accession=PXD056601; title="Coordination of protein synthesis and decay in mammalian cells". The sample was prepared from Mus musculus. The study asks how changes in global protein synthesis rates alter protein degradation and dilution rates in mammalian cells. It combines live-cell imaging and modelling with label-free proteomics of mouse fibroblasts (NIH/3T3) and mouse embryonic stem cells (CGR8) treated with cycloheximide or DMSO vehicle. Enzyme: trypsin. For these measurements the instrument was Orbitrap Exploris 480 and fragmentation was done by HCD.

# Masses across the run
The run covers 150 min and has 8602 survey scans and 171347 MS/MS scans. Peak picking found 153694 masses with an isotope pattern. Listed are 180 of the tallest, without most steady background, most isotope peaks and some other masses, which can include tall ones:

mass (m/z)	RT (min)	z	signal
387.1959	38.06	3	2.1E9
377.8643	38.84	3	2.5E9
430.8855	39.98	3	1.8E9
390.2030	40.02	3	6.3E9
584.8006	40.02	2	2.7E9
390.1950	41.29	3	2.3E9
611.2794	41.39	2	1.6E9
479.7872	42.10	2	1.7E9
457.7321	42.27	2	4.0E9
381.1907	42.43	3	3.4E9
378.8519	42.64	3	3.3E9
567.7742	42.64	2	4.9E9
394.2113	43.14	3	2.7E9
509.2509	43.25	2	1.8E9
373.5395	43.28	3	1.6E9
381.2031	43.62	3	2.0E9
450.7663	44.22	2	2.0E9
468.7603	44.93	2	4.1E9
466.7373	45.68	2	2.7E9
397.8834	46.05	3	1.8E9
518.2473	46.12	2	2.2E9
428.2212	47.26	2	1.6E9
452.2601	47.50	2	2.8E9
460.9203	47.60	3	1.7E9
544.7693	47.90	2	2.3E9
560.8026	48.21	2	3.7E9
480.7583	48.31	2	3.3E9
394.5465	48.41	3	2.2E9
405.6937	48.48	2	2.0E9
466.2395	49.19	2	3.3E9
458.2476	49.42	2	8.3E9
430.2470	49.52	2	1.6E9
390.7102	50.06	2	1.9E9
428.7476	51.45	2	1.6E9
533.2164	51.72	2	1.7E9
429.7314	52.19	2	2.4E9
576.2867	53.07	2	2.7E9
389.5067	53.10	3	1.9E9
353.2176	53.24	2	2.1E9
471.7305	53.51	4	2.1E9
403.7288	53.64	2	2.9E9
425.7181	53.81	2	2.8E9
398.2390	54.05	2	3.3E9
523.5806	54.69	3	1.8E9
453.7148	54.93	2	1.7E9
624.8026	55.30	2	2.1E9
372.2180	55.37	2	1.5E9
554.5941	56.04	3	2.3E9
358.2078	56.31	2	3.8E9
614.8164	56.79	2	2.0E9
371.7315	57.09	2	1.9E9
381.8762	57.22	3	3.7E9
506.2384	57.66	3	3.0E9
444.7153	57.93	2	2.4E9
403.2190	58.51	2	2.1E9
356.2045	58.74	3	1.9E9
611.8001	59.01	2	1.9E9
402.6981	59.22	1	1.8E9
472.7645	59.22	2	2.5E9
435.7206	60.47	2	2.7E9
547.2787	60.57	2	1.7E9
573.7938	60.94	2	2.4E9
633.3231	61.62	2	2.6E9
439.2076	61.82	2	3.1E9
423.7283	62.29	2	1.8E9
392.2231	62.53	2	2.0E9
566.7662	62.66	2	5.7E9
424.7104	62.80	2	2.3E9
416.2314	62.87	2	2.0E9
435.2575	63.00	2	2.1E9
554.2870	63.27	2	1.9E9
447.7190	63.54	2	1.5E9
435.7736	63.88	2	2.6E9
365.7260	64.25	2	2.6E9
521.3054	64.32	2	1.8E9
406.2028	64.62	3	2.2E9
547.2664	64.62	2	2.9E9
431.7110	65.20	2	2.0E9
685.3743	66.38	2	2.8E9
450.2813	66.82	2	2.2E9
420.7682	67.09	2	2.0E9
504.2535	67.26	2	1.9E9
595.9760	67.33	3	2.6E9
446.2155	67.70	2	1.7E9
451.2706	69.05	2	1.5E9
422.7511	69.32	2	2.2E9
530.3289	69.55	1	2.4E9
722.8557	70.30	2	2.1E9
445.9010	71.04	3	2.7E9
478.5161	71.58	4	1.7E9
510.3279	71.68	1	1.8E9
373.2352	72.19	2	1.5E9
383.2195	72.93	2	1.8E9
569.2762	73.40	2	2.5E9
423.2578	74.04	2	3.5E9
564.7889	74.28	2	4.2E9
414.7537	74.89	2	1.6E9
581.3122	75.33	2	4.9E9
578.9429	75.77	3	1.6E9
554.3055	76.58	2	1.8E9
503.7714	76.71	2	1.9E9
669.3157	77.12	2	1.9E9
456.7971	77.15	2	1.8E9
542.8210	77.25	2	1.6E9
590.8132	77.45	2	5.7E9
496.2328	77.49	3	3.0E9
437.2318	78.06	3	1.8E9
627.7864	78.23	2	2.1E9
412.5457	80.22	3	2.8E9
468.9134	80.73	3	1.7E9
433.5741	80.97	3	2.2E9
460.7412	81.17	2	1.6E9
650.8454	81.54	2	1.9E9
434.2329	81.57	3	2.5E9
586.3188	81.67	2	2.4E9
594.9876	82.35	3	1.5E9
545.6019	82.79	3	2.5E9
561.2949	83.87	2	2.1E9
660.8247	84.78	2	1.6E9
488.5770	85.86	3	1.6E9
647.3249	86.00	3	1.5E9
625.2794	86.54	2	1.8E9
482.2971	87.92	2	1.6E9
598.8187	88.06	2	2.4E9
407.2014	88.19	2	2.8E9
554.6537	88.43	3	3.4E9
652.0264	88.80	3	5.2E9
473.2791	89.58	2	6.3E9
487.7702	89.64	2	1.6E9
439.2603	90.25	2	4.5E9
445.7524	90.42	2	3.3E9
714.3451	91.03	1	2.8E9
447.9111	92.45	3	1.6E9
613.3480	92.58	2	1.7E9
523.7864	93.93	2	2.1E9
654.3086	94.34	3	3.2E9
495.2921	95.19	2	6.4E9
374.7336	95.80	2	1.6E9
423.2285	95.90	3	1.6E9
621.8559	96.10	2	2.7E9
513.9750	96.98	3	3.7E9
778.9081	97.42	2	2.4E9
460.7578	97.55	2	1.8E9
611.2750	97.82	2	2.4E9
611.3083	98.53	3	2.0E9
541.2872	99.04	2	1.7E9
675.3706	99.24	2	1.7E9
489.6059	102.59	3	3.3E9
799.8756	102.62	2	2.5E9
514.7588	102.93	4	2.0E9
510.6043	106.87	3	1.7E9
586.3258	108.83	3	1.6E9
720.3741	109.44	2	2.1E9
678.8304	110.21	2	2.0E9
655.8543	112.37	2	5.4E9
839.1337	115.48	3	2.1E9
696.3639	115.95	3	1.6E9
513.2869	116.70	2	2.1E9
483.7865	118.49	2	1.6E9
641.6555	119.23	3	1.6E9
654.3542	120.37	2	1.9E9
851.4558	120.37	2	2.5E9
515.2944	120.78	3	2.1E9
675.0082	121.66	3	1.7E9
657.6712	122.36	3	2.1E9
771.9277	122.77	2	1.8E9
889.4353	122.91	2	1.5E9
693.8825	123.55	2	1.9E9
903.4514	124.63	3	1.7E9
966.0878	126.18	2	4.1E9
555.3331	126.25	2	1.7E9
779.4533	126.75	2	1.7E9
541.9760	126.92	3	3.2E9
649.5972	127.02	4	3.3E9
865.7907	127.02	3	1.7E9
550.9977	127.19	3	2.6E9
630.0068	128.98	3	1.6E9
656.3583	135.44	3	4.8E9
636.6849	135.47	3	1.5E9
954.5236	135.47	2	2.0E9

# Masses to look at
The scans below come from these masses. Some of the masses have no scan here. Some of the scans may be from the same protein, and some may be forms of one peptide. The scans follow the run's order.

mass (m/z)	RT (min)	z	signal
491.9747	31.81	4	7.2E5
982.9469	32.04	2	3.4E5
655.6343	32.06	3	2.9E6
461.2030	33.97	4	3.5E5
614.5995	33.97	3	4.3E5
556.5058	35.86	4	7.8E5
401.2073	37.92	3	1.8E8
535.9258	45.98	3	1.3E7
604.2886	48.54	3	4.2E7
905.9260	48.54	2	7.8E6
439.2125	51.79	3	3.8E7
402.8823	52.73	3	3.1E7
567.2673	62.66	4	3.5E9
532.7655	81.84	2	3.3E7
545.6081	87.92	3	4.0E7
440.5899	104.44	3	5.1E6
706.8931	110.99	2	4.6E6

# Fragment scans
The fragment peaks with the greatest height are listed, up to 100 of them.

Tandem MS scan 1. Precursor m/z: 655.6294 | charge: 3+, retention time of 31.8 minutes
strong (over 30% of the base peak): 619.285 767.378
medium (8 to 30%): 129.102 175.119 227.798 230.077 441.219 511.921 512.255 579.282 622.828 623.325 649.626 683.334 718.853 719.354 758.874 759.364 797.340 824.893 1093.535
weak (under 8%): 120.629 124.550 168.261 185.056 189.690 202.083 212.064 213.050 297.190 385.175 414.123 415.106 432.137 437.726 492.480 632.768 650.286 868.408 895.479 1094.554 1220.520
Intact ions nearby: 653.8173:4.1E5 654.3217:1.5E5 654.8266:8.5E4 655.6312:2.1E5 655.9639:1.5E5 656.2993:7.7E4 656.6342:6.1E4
Best hit: DNSDPAKPGNERQDHER
How sure: very strong, 99%
Alternatives: nothing close
From: Hepatoma-derived growth factor-related protein 2 (Hdgfl2, Q3UMU9)
Peak labels:
175.12,y1
202.08,a2
212.06,b2-18
213.05,b2-17
230.08,b2
297.19,PAK internal
414.12,b4-18
415.11,b4-17
432.14,b4
441.22,y3
619.29,y10^2
649.63,parent-18^3
683.33,y11^2
718.85,y12^2
719.35,y12^2 iso1
758.87,y13-17^2
767.38,y13^2
824.89,y14^2
868.41,y15^2

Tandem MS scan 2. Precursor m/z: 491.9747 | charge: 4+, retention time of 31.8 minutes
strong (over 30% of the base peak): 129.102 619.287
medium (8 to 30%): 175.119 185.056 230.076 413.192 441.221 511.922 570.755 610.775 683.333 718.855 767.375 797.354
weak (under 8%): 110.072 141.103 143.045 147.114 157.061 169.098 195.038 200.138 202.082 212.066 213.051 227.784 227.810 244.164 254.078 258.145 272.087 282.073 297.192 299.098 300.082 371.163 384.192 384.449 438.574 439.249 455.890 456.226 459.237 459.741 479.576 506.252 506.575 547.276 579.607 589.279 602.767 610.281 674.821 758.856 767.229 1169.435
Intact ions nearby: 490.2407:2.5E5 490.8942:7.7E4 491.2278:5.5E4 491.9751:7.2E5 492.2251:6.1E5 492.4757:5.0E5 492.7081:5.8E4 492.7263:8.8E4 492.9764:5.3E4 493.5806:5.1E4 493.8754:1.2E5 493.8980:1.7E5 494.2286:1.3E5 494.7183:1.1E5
Same neutral mass as scan 1, at another charge and at about the same time. The peaks in common include that scan's b2, y1, y3, y10^2, y11^2, y12^2 and y13^2.
Best hit: DNSDPAKPGNERQDHER
How sure: very strong, 99%
Alternatives: nothing close
From: Hepatoma-derived growth factor-related protein 2 (Hdgfl2, Q3UMU9)
Peak labels:
110.07,imm H
141.10,PA-28 internal
169.10,PA internal
175.12,y1
200.14,AK internal
202.08,a2
212.07,b2-18
213.05,b2-17
230.08,b2
297.19,PAK internal
299.10,b3-18
300.08,b3-17
413.19,b8^2
441.22,y3
455.89,y11^3
456.23,y11^3 iso1
479.58,y12^3
511.92,y13^3
570.76,y9^2
610.28,y10-18^2
610.78,y10-17^2
619.29,y10^2
674.82,y11-17^2
683.33,y11^2
718.86,y12^2
758.86,y13-17^2
767.38,y13^2

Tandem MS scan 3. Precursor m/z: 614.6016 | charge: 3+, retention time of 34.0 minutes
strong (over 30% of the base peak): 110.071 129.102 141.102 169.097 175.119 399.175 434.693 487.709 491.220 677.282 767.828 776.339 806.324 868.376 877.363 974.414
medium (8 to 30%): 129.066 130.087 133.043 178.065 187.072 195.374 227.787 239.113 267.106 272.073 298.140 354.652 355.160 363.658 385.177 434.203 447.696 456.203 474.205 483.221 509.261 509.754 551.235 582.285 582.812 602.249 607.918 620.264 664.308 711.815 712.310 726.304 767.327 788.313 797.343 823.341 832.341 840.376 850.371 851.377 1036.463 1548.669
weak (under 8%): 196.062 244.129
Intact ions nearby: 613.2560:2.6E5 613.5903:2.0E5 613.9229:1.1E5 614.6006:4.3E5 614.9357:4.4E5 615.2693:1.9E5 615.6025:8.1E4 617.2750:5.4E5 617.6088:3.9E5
Best hit: KDEHESAAPAEGEGGSDR
How sure: very strong, 99%
Alternatives: nothing close
From: Telomeric repeat-binding factor 2 (Terf2, O35144)
Peak labels:
110.07,imm H
141.10,AP-28 internal
169.10,AP internal
175.12,y1
187.07,EG internal
239.11,EH-28 internal
244.13,b2
267.11,EH internal
298.14,PAE internal
354.65,b6-18^2
355.16,b3-18
363.66,b6^2
399.18,b7^2
434.20,y4
434.69,b8^2
483.22,b9^2
487.71,y10^2
491.22,y5
602.25,y6-18
620.26,y6
677.28,y7
726.30,b6
767.83,b16-18^2
788.31,y8-18
797.34,b7
806.32,y8
850.37,b8-18
851.38,b8-18 iso1
868.38,b8
877.36,y9
974.41,y10
1036.46,b10

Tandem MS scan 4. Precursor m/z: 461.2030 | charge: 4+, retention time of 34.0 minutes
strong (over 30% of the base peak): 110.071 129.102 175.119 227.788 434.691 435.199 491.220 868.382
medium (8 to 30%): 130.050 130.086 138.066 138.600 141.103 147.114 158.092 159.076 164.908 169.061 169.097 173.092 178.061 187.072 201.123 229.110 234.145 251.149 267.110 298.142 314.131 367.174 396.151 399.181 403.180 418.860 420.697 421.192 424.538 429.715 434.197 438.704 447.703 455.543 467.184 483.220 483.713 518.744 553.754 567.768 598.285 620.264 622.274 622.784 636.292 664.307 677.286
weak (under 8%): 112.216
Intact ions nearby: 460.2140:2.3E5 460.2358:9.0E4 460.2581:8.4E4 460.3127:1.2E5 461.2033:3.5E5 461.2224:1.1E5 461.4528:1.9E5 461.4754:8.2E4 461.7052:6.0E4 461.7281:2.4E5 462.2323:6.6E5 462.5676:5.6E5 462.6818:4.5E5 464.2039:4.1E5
Same neutral mass as scan 3, at another charge and at about the same time. Recurring here: that scan's b8, b8^2, b9^2, y1, y4, y5, y6 and y7.
Best hit: KDEHESAAPAEGEGGSDR
How sure: very strong, 99%
Alternatives: nothing close
From: Telomeric repeat-binding factor 2 (Terf2, O35144)
Peak labels:
110.07,imm H
141.10,AP-28 internal
158.09,y1-17
159.08,SA internal
169.06,EG-18 internal
169.10,AP internal
175.12,y1
187.07,EG internal
267.11,EH internal
298.14,PAE internal
396.15,EHE internal
399.18,b7^2
434.20,y4
434.69,b8^2
483.22,b9^2
491.22,y5
518.74,b10^2
620.26,y6
677.29,y7
868.38,b8

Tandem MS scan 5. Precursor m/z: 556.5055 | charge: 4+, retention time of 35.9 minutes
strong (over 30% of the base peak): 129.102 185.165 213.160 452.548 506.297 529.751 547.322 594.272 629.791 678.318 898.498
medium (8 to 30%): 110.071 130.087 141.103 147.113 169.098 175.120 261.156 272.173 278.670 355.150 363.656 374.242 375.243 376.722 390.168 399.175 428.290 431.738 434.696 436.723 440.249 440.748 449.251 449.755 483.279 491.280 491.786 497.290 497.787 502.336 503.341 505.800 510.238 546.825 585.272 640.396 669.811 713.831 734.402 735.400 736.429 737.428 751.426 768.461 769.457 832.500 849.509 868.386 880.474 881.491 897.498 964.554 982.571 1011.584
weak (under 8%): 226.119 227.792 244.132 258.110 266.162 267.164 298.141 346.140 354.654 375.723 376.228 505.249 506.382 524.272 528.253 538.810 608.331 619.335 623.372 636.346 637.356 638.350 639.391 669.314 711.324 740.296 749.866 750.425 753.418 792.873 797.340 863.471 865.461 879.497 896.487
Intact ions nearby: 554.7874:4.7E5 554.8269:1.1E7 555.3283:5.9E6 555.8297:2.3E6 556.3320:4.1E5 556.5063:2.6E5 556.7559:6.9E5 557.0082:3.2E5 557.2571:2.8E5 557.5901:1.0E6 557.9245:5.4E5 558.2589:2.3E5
Compared with scan 3, the neutral mass is about 381.21 Da heavier. The peaks in common include scan 3's b2, b6^2, b7, b7^2, b8, b8^2 and y1. Moved by the same mass, divided by the ion's charge: scan 3's y10^2 to 678.32 (y13^2 here).
Best hit: KDEHESAAPAEGEGGSDRQPR
How sure: very strong, 99%
Alternatives: nothing close
From: Telomeric repeat-binding factor 2 (Terf2, O35144)
Peak labels:
110.07,imm H
175.12,y1
226.12,b2-18
244.13,b2
258.11,AEG internal
272.17,y2
278.67,y4^2
298.14,PAE internal
354.65,b6-18^2
363.66,b6^2
390.17,b7-18^2
399.18,b7^2
434.70,b8^2
436.72,y8^2
452.55,y13^3
510.24,b4
529.75,y10^2
585.27,y11-18^2
594.27,y11^2
629.79,y12^2
669.31,y13-18^2
669.81,y13-17^2
678.32,y13^2
713.83,y14^2
792.87,y16^2
797.34,b7
868.39,b8

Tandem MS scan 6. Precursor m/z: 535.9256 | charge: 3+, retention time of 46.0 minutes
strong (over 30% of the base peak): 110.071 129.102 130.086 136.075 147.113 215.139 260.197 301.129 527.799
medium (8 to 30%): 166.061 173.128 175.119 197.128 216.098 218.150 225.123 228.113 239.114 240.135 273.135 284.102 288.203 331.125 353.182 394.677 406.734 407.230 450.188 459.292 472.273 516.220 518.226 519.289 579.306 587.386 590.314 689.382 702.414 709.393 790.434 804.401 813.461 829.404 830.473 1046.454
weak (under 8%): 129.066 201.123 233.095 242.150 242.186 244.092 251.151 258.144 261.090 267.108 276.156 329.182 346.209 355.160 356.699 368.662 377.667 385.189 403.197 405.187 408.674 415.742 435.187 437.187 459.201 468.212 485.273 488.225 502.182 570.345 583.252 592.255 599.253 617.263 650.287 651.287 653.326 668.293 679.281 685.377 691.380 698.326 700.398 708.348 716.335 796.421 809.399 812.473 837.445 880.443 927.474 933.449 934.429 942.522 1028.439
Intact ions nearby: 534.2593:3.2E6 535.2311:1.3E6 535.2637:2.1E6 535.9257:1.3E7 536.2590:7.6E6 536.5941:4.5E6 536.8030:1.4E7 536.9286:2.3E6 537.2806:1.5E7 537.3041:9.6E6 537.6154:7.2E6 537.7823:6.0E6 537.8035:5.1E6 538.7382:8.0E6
Best hit: YHSQYHTVAGSDIK
How sure: very strong, 99%
Alternatives: nothing close
From: Phosphatidylinositol 4-kinase alpha (Pi4ka, E9Q3L2)
Peak labels:
110.07,imm H
129.10,y1-18
130.09,y1-17
136.08,imm Y
147.11,y1
216.10,AGS internal
242.19,y2-18
260.20,y2
273.14,a2
301.13,b2
329.18,TVAG internal
331.13,AGSD internal
408.67,b6^2
450.19,b7-18^2
459.20,b7^2
488.23,a4
516.22,b4
590.31,y6
651.29,a5
653.33,y12^2
679.28,b5
689.38,y7
790.43,y8
Probably mixed in: ELQDKLQAK (2+, m/z 536.80): y2 218.15, y3 346.21, y4 459.29, y5 587.39, y6 702.41, y7 830.47

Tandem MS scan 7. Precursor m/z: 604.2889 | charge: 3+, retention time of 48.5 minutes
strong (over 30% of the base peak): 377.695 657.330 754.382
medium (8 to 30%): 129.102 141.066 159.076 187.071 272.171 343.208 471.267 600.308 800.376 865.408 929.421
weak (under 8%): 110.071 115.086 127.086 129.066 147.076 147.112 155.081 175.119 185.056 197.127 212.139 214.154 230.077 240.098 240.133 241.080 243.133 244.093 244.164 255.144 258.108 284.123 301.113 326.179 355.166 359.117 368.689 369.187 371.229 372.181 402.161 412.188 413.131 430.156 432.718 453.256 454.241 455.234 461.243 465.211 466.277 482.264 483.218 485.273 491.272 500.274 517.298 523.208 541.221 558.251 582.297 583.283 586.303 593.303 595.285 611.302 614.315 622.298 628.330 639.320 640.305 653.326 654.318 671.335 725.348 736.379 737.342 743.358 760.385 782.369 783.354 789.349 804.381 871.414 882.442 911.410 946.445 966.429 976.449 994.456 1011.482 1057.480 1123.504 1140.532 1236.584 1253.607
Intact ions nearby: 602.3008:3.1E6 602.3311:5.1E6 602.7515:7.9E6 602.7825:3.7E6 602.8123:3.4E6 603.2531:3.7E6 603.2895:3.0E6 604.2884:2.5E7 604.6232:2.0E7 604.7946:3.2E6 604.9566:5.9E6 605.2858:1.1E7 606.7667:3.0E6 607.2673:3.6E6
Best hit: ADNEKLEEQPGEQAPR
How sure: very strong, 99%
Alternatives: nothing close
From: Hepatoma-derived growth factor-related protein 2 (Hdgfl2, Q3UMU9)
Peak labels:
127.09,PG-28 internal
155.08,PG internal
159.08,a2
175.12,y1
187.07,b2
230.08,DN internal
240.10,EQ-18 internal
243.13,LE internal
244.09,NE internal
255.14,y2-17
258.11,EQ internal
272.17,y2
284.12,PGE internal
301.11,b3
326.18,y3-17
343.21,y3
359.12,DNE internal
368.69,y7-18^2
371.23,EKL internal
377.70,y7^2
402.16,a4
413.13,b4-17
430.16,b4
432.72,y8-18^2
453.26,y4-18
454.24,y4-17
465.21,b8^2
471.27,y4
483.22,PGEQA internal
485.27,NEKL internal
500.27,EKLE internal
541.22,b5-17
558.25,b5
582.30,y5-18
583.28,y5-17
600.31,y5
639.32,y6-18
640.31,y6-17
653.33,b6-18
657.33,y6
671.34,b6
736.38,y7-18
754.38,y7
782.37,b7-18
783.35,b7-17
800.38,b7
804.38,y14-17^2
865.41,y8-17
882.44,y8
911.41,b8-18
929.42,b8
994.46,y9-17
1011.48,y9
1057.48,b9
1123.50,y10-17
1140.53,y10
1236.58,y11-17
1253.61,y11

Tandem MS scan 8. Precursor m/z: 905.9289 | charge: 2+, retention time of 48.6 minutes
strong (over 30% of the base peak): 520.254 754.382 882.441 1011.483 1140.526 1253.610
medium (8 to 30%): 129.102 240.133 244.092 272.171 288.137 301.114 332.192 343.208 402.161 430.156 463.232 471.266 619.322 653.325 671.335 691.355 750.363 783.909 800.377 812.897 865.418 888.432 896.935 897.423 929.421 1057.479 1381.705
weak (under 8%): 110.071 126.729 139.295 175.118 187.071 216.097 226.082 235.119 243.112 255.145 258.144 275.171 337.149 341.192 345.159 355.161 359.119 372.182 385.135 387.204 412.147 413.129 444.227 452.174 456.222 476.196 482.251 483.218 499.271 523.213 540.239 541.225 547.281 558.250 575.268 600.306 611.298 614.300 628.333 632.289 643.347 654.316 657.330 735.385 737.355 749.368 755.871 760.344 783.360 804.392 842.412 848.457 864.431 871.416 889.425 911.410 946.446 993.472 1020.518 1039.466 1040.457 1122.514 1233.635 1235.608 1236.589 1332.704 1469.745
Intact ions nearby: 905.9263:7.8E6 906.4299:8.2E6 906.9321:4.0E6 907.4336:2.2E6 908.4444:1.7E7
The same neutral mass as scan 7, in a different charge state and at about the same time. Recurring here: that scan's y4, y5, y6, y7, y8, y9, y10 and y11.
Best hit: ADNEKLEEQPGEQAPR
How sure: very strong, 99%
Alternatives: nothing close
From: Hepatoma-derived growth factor-related protein 2 (Hdgfl2, Q3UMU9)
Peak labels:
175.12,y1
187.07,b2
216.10,NE-28 internal
226.08,NE-18 internal
240.13,EK-18 internal
244.09,NE internal
255.15,y2-17
258.14,EK internal
272.17,y2
301.11,b3
337.15,EQP-18 internal
343.21,y3
355.16,EQP internal
359.12,DNE internal
402.16,a4
412.15,b4-18
413.13,b4-17
430.16,b4
471.27,y4
483.22,PGEQA internal
540.24,b5-18
541.23,b5-17
558.25,b5
600.31,y5
653.33,b6-18
657.33,y6
671.34,b6
691.36,y12^2
737.36,y7-17
754.38,y7
755.87,y13^2
800.38,b7
804.39,y14-17^2
812.90,y14^2
864.43,y8-18
865.42,y8-17
882.44,y8
897.42,parent-17^2
911.41,b8-18
929.42,b8
993.47,y9-18
1011.48,y9
1039.47,b9-18
1040.46,b9-17
1057.48,b9
1122.51,y10-18
1140.53,y10
1235.61,y11-18
1236.59,y11-17
1253.61,y11
1381.71,y12
Probably mixed in: DKPHVNVGTIGHVDHGK (2+, m/z 905.47): y3 341.19, y4 456.22, y7 749.37, y10 1020.52, y12 1233.64, y13 1332.70, b14 1469.75

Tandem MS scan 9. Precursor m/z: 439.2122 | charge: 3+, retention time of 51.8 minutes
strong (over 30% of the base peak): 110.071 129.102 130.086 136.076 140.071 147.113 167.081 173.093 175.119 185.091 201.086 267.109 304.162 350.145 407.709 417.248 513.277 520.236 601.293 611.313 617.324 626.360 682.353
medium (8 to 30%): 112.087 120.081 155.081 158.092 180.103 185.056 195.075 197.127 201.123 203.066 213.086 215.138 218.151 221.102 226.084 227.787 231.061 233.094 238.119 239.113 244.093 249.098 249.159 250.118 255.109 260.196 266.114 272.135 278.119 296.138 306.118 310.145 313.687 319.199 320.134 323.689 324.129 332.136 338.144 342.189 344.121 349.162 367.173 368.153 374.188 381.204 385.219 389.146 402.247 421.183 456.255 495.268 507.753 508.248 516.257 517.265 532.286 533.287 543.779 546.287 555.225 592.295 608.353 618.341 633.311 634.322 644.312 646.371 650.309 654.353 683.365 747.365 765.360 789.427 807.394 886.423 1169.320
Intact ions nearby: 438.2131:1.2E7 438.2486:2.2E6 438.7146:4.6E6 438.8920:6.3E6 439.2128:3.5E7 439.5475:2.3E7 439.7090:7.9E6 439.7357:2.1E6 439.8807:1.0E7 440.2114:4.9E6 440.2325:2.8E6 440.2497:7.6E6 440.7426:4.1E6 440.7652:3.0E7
Best hit: unassigned

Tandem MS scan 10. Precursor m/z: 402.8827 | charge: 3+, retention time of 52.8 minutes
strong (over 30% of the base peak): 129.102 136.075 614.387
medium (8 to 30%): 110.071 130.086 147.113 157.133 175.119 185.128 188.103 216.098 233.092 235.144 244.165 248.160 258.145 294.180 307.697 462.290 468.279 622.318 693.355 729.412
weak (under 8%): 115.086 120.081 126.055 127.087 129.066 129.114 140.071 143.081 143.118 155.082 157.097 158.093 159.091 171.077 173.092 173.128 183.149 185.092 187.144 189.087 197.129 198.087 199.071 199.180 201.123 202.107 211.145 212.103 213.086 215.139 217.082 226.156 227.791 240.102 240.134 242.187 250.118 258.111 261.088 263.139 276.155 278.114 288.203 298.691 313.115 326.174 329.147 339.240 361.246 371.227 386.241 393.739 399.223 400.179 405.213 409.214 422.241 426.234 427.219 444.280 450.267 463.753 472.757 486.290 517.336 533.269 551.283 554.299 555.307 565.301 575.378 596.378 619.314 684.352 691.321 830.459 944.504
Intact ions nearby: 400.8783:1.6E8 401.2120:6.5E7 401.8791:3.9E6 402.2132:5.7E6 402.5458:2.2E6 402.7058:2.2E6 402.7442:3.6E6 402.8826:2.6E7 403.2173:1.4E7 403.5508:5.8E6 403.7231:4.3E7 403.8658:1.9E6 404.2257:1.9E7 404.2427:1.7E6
Best hit: VYNTDPLKEK
How sure: very strong, 99%
Alternatives: nothing close
From: WD repeat domain phosphoinositide-interacting protein 3 (Wdr45b, Q9CR39)
Peak labels:
129.10,y1-18
130.09,y1-17
136.08,imm Y
147.11,y1
235.14,a2
258.15,y2-18
263.14,b2
276.16,y2
298.69,y5-18^2
307.70,y5^2
339.24,PLK internal
371.23,LKE internal
386.24,y3-18
427.22,TDPL internal
463.75,y8-18^2
468.28,PLKE internal
472.76,y8^2
517.34,y4
596.38,y5-18
614.39,y5
729.41,y6
830.46,y7
944.50,y8

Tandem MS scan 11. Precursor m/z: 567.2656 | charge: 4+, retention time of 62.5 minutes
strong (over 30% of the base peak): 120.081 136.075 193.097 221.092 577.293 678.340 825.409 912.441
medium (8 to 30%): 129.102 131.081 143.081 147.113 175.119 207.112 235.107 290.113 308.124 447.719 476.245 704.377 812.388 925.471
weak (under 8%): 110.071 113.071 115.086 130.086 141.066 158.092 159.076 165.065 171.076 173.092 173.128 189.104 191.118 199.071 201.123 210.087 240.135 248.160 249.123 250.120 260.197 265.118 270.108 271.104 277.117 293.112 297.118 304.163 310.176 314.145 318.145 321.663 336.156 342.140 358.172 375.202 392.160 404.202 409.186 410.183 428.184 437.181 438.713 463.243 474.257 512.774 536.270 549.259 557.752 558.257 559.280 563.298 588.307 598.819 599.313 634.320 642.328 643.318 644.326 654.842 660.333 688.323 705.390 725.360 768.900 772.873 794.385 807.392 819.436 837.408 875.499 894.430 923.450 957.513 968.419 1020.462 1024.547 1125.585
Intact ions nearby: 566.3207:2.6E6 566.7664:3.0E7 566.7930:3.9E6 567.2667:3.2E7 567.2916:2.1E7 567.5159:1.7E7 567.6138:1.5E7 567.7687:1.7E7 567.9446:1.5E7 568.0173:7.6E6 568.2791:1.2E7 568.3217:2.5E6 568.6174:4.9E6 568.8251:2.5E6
Best hit: GTESAFEGEYTHHKDPGIYK
How sure: moderate, 80%
Alternatives: nothing close
Peak labels:
110.07,imm H
120.08,imm F
129.10,y1-18
130.09,y1-17
131.08,a2
136.08,imm Y
141.07,b2-18
147.11,y1
159.08,b2
270.11,b3-18
310.18,y2
772.87,y13^2
957.51,y8
Probably mixed in: GYSFTTTAER (2+, m/z 566.77): y1 175.12, b2 221.09, y2 304.16, b3 308.12, y4 476.25, y5 577.29, y6 678.34, y7 825.41, y8 912.44

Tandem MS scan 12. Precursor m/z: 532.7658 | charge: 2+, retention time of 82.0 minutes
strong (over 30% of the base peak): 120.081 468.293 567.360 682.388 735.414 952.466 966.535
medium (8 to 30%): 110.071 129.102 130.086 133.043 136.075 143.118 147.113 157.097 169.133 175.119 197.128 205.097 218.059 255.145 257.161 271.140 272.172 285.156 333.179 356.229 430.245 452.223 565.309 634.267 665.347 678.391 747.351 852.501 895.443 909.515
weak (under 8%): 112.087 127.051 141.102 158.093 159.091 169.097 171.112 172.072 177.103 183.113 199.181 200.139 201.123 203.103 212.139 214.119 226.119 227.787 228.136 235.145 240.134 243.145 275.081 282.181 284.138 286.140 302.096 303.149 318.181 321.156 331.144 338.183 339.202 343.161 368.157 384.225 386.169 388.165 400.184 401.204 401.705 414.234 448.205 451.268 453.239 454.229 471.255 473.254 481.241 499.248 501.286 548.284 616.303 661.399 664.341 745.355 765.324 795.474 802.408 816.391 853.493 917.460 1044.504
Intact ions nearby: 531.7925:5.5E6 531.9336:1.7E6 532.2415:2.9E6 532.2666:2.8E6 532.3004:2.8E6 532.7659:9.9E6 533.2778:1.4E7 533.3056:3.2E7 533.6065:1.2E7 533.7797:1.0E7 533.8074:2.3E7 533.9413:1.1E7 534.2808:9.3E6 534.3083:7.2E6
Best hit: NGVEVPFM[Oxidation]R
How sure: strong, 85%
Alternatives: nothing close
From: Phosphatidylinositol 4-kinase alpha (Pi4ka, E9Q3L2)
Peak labels:
112.09,imm R-17
120.08,imm F
158.09,y1-17
172.07,b2
175.12,y1
243.15,a3
271.14,b3
333.18,y5^2
400.18,b4
471.26,a5
481.24,b5-18
499.25,b5
665.35,y5
Probably mixed in: VGGGIDVPVPR (2+, m/z 533.31): b2 157.10, b3 214.12, y2 272.17, b5 384.23, y4 468.29, y5 567.36, y6 682.39, y7 795.47, y8 852.50, y9 909.52, y10 966.54

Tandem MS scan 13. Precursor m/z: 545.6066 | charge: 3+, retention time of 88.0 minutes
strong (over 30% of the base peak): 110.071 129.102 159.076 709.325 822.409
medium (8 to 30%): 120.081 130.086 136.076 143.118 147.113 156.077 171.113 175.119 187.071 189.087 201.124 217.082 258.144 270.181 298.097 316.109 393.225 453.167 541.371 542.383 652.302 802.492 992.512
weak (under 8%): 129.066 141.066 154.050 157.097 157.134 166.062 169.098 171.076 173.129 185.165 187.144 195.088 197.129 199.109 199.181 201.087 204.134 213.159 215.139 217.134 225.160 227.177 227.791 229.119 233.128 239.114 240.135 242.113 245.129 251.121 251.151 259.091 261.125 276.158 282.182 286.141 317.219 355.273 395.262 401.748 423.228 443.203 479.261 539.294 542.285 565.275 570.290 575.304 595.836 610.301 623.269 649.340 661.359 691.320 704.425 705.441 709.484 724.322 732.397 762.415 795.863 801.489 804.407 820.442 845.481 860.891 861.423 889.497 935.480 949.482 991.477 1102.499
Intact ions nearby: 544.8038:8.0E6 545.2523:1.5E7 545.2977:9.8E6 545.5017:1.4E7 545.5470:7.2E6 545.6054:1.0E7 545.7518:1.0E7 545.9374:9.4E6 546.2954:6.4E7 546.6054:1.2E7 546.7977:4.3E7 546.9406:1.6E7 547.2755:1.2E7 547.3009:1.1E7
Best hit: DAEEIKEHLFFEK
How sure: very strong, 99%
Alternatives: nothing close
From: Ribosomal protein S6 kinase alpha-5 (Rps6ka5, Q8C050)
Peak labels:
110.07,imm H
120.08,imm F
129.10,y1-18
130.09,y1-17
147.11,y1
159.08,a2
187.07,b2
258.14,y2-18
276.16,y2
316.11,b3
423.23,y3
539.29,y8^2
570.29,y4
595.84,y9^2
820.44,y6
949.48,y7
Probably mixed in: VGILGSGDFAR (2+, m/z 546.30): b2 157.10, y1 175.12, b3 270.18, y3 393.23, y5 565.28, y7 709.33

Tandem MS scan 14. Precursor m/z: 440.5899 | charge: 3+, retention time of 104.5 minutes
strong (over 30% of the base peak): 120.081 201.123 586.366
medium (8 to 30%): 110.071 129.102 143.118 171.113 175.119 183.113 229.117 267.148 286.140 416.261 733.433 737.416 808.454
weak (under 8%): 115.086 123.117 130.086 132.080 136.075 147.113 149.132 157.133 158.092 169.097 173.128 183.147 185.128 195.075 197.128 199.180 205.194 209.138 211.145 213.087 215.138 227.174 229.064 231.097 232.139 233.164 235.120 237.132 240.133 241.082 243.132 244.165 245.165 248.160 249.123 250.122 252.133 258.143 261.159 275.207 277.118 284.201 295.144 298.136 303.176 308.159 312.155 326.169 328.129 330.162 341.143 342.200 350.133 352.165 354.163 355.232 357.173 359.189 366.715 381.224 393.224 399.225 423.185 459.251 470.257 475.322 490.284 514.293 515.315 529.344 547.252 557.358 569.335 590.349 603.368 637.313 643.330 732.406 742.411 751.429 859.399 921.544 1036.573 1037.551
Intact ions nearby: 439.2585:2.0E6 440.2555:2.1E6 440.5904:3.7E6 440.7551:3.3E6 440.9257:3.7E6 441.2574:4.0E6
Best hit: IGLDLAFDSLKK
How sure: very strong, 99%
Alternatives: nothing close
From: Spatacsin (Spg11, Q3UHA3)
Peak labels:
120.08,imm F
129.10,y1-18
130.09,y1-17
143.12,a2
147.11,y1
171.11,b2
275.21,y2
284.20,b3
286.14,GLD internal
342.20,LDL internal
350.13,FDS internal
399.23,b4
475.32,y4
590.35,y5
737.42,y6
808.45,y7
921.54,y8
1036.57,y9

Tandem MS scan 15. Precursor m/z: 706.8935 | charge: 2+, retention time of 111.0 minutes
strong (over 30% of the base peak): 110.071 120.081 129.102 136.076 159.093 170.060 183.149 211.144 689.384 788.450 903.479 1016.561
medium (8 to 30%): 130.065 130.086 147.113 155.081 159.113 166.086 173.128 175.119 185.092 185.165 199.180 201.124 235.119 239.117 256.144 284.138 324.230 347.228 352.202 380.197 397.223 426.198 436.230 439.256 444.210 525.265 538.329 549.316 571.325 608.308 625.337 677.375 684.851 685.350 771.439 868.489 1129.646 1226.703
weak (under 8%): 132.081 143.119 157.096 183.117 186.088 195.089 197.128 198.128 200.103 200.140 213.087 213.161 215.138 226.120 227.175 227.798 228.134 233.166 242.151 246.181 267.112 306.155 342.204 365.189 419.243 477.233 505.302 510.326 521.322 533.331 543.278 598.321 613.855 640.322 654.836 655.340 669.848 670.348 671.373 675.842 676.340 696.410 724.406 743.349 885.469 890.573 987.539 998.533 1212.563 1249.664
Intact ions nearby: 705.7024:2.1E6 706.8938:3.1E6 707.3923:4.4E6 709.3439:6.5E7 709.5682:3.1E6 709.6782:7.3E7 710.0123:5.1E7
Best hit: WPLLDVPSSATVK
How sure: very strong, 99%
Alternatives: nothing close
From: Transcription factor 7-like 1 (Tcf7l1, Q9Z1J1)
Peak labels:
129.10,y1-18
130.09,y1-17
147.11,y1
159.09,imm W
246.18,y2
256.14,a2
284.14,b2
324.23,PLL internal
342.20,LLD internal
347.23,y3
397.22,b3
439.26,PLLD internal
444.21,PSSAT internal
505.30,y5
543.28,PSSATV internal
613.86,y12^2
625.34,b5
671.37,y7-18
689.38,y7
696.41,a6
724.41,b6
788.45,y8
885.47,y9-18
903.48,y9
1016.56,y10
1129.65,y11
1226.70,y12

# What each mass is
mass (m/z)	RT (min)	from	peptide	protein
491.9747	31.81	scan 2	DNSDPAKPGNERQDHER	Hdgfl2
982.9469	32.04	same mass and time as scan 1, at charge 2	DNSDPAKPGNERQDHER	Hdgfl2
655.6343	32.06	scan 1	DNSDPAKPGNERQDHER	Hdgfl2
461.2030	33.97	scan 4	KDEHESAAPAEGEGGSDR	Terf2
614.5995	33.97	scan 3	KDEHESAAPAEGEGGSDR	Terf2
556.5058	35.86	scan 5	KDEHESAAPAEGEGGSDRQPR	Terf2
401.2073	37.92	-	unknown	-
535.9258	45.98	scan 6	YHSQYHTVAGSDIK	Pi4ka
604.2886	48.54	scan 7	ADNEKLEEQPGEQAPR	Hdgfl2
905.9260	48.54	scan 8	ADNEKLEEQPGEQAPR	Hdgfl2
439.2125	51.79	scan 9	unknown	-
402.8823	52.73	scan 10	VYNTDPLKEK	Wdr45b
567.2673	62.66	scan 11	GTESAFEGEYTHHKDPGIYK (uncertain)	-
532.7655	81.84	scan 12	NGVEVPFM[Oxidation]R	Pi4ka
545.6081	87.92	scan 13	DAEEIKEHLFFEK	Rps6ka5
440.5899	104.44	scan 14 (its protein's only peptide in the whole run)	IGLDLAFDSLKK	Spg11 (rests on one peptide)
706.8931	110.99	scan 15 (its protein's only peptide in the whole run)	WPLLDVPSSATVK	Tcf7l1 (rests on one peptide)

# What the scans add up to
- Scans 1, 2, 7 and 8: 2 peptides of Hepatoma-derived growth factor-related protein 2 (Hdgfl2, Q3UMU9). These scans cover residues 567-582 and 638-654 of its 669 residues.
- Scans 3, 4 and 5: 2 peptides of Telomeric repeat-binding factor 2 (Terf2, O35144). These scans cover residues 377-397 of its 541 residues.
- Scans 6 and 12: 2 peptides of Phosphatidylinositol 4-kinase alpha (Pi4ka, E9Q3L2). These scans cover residues 527-540 and 1245-1253 of its 2105 residues.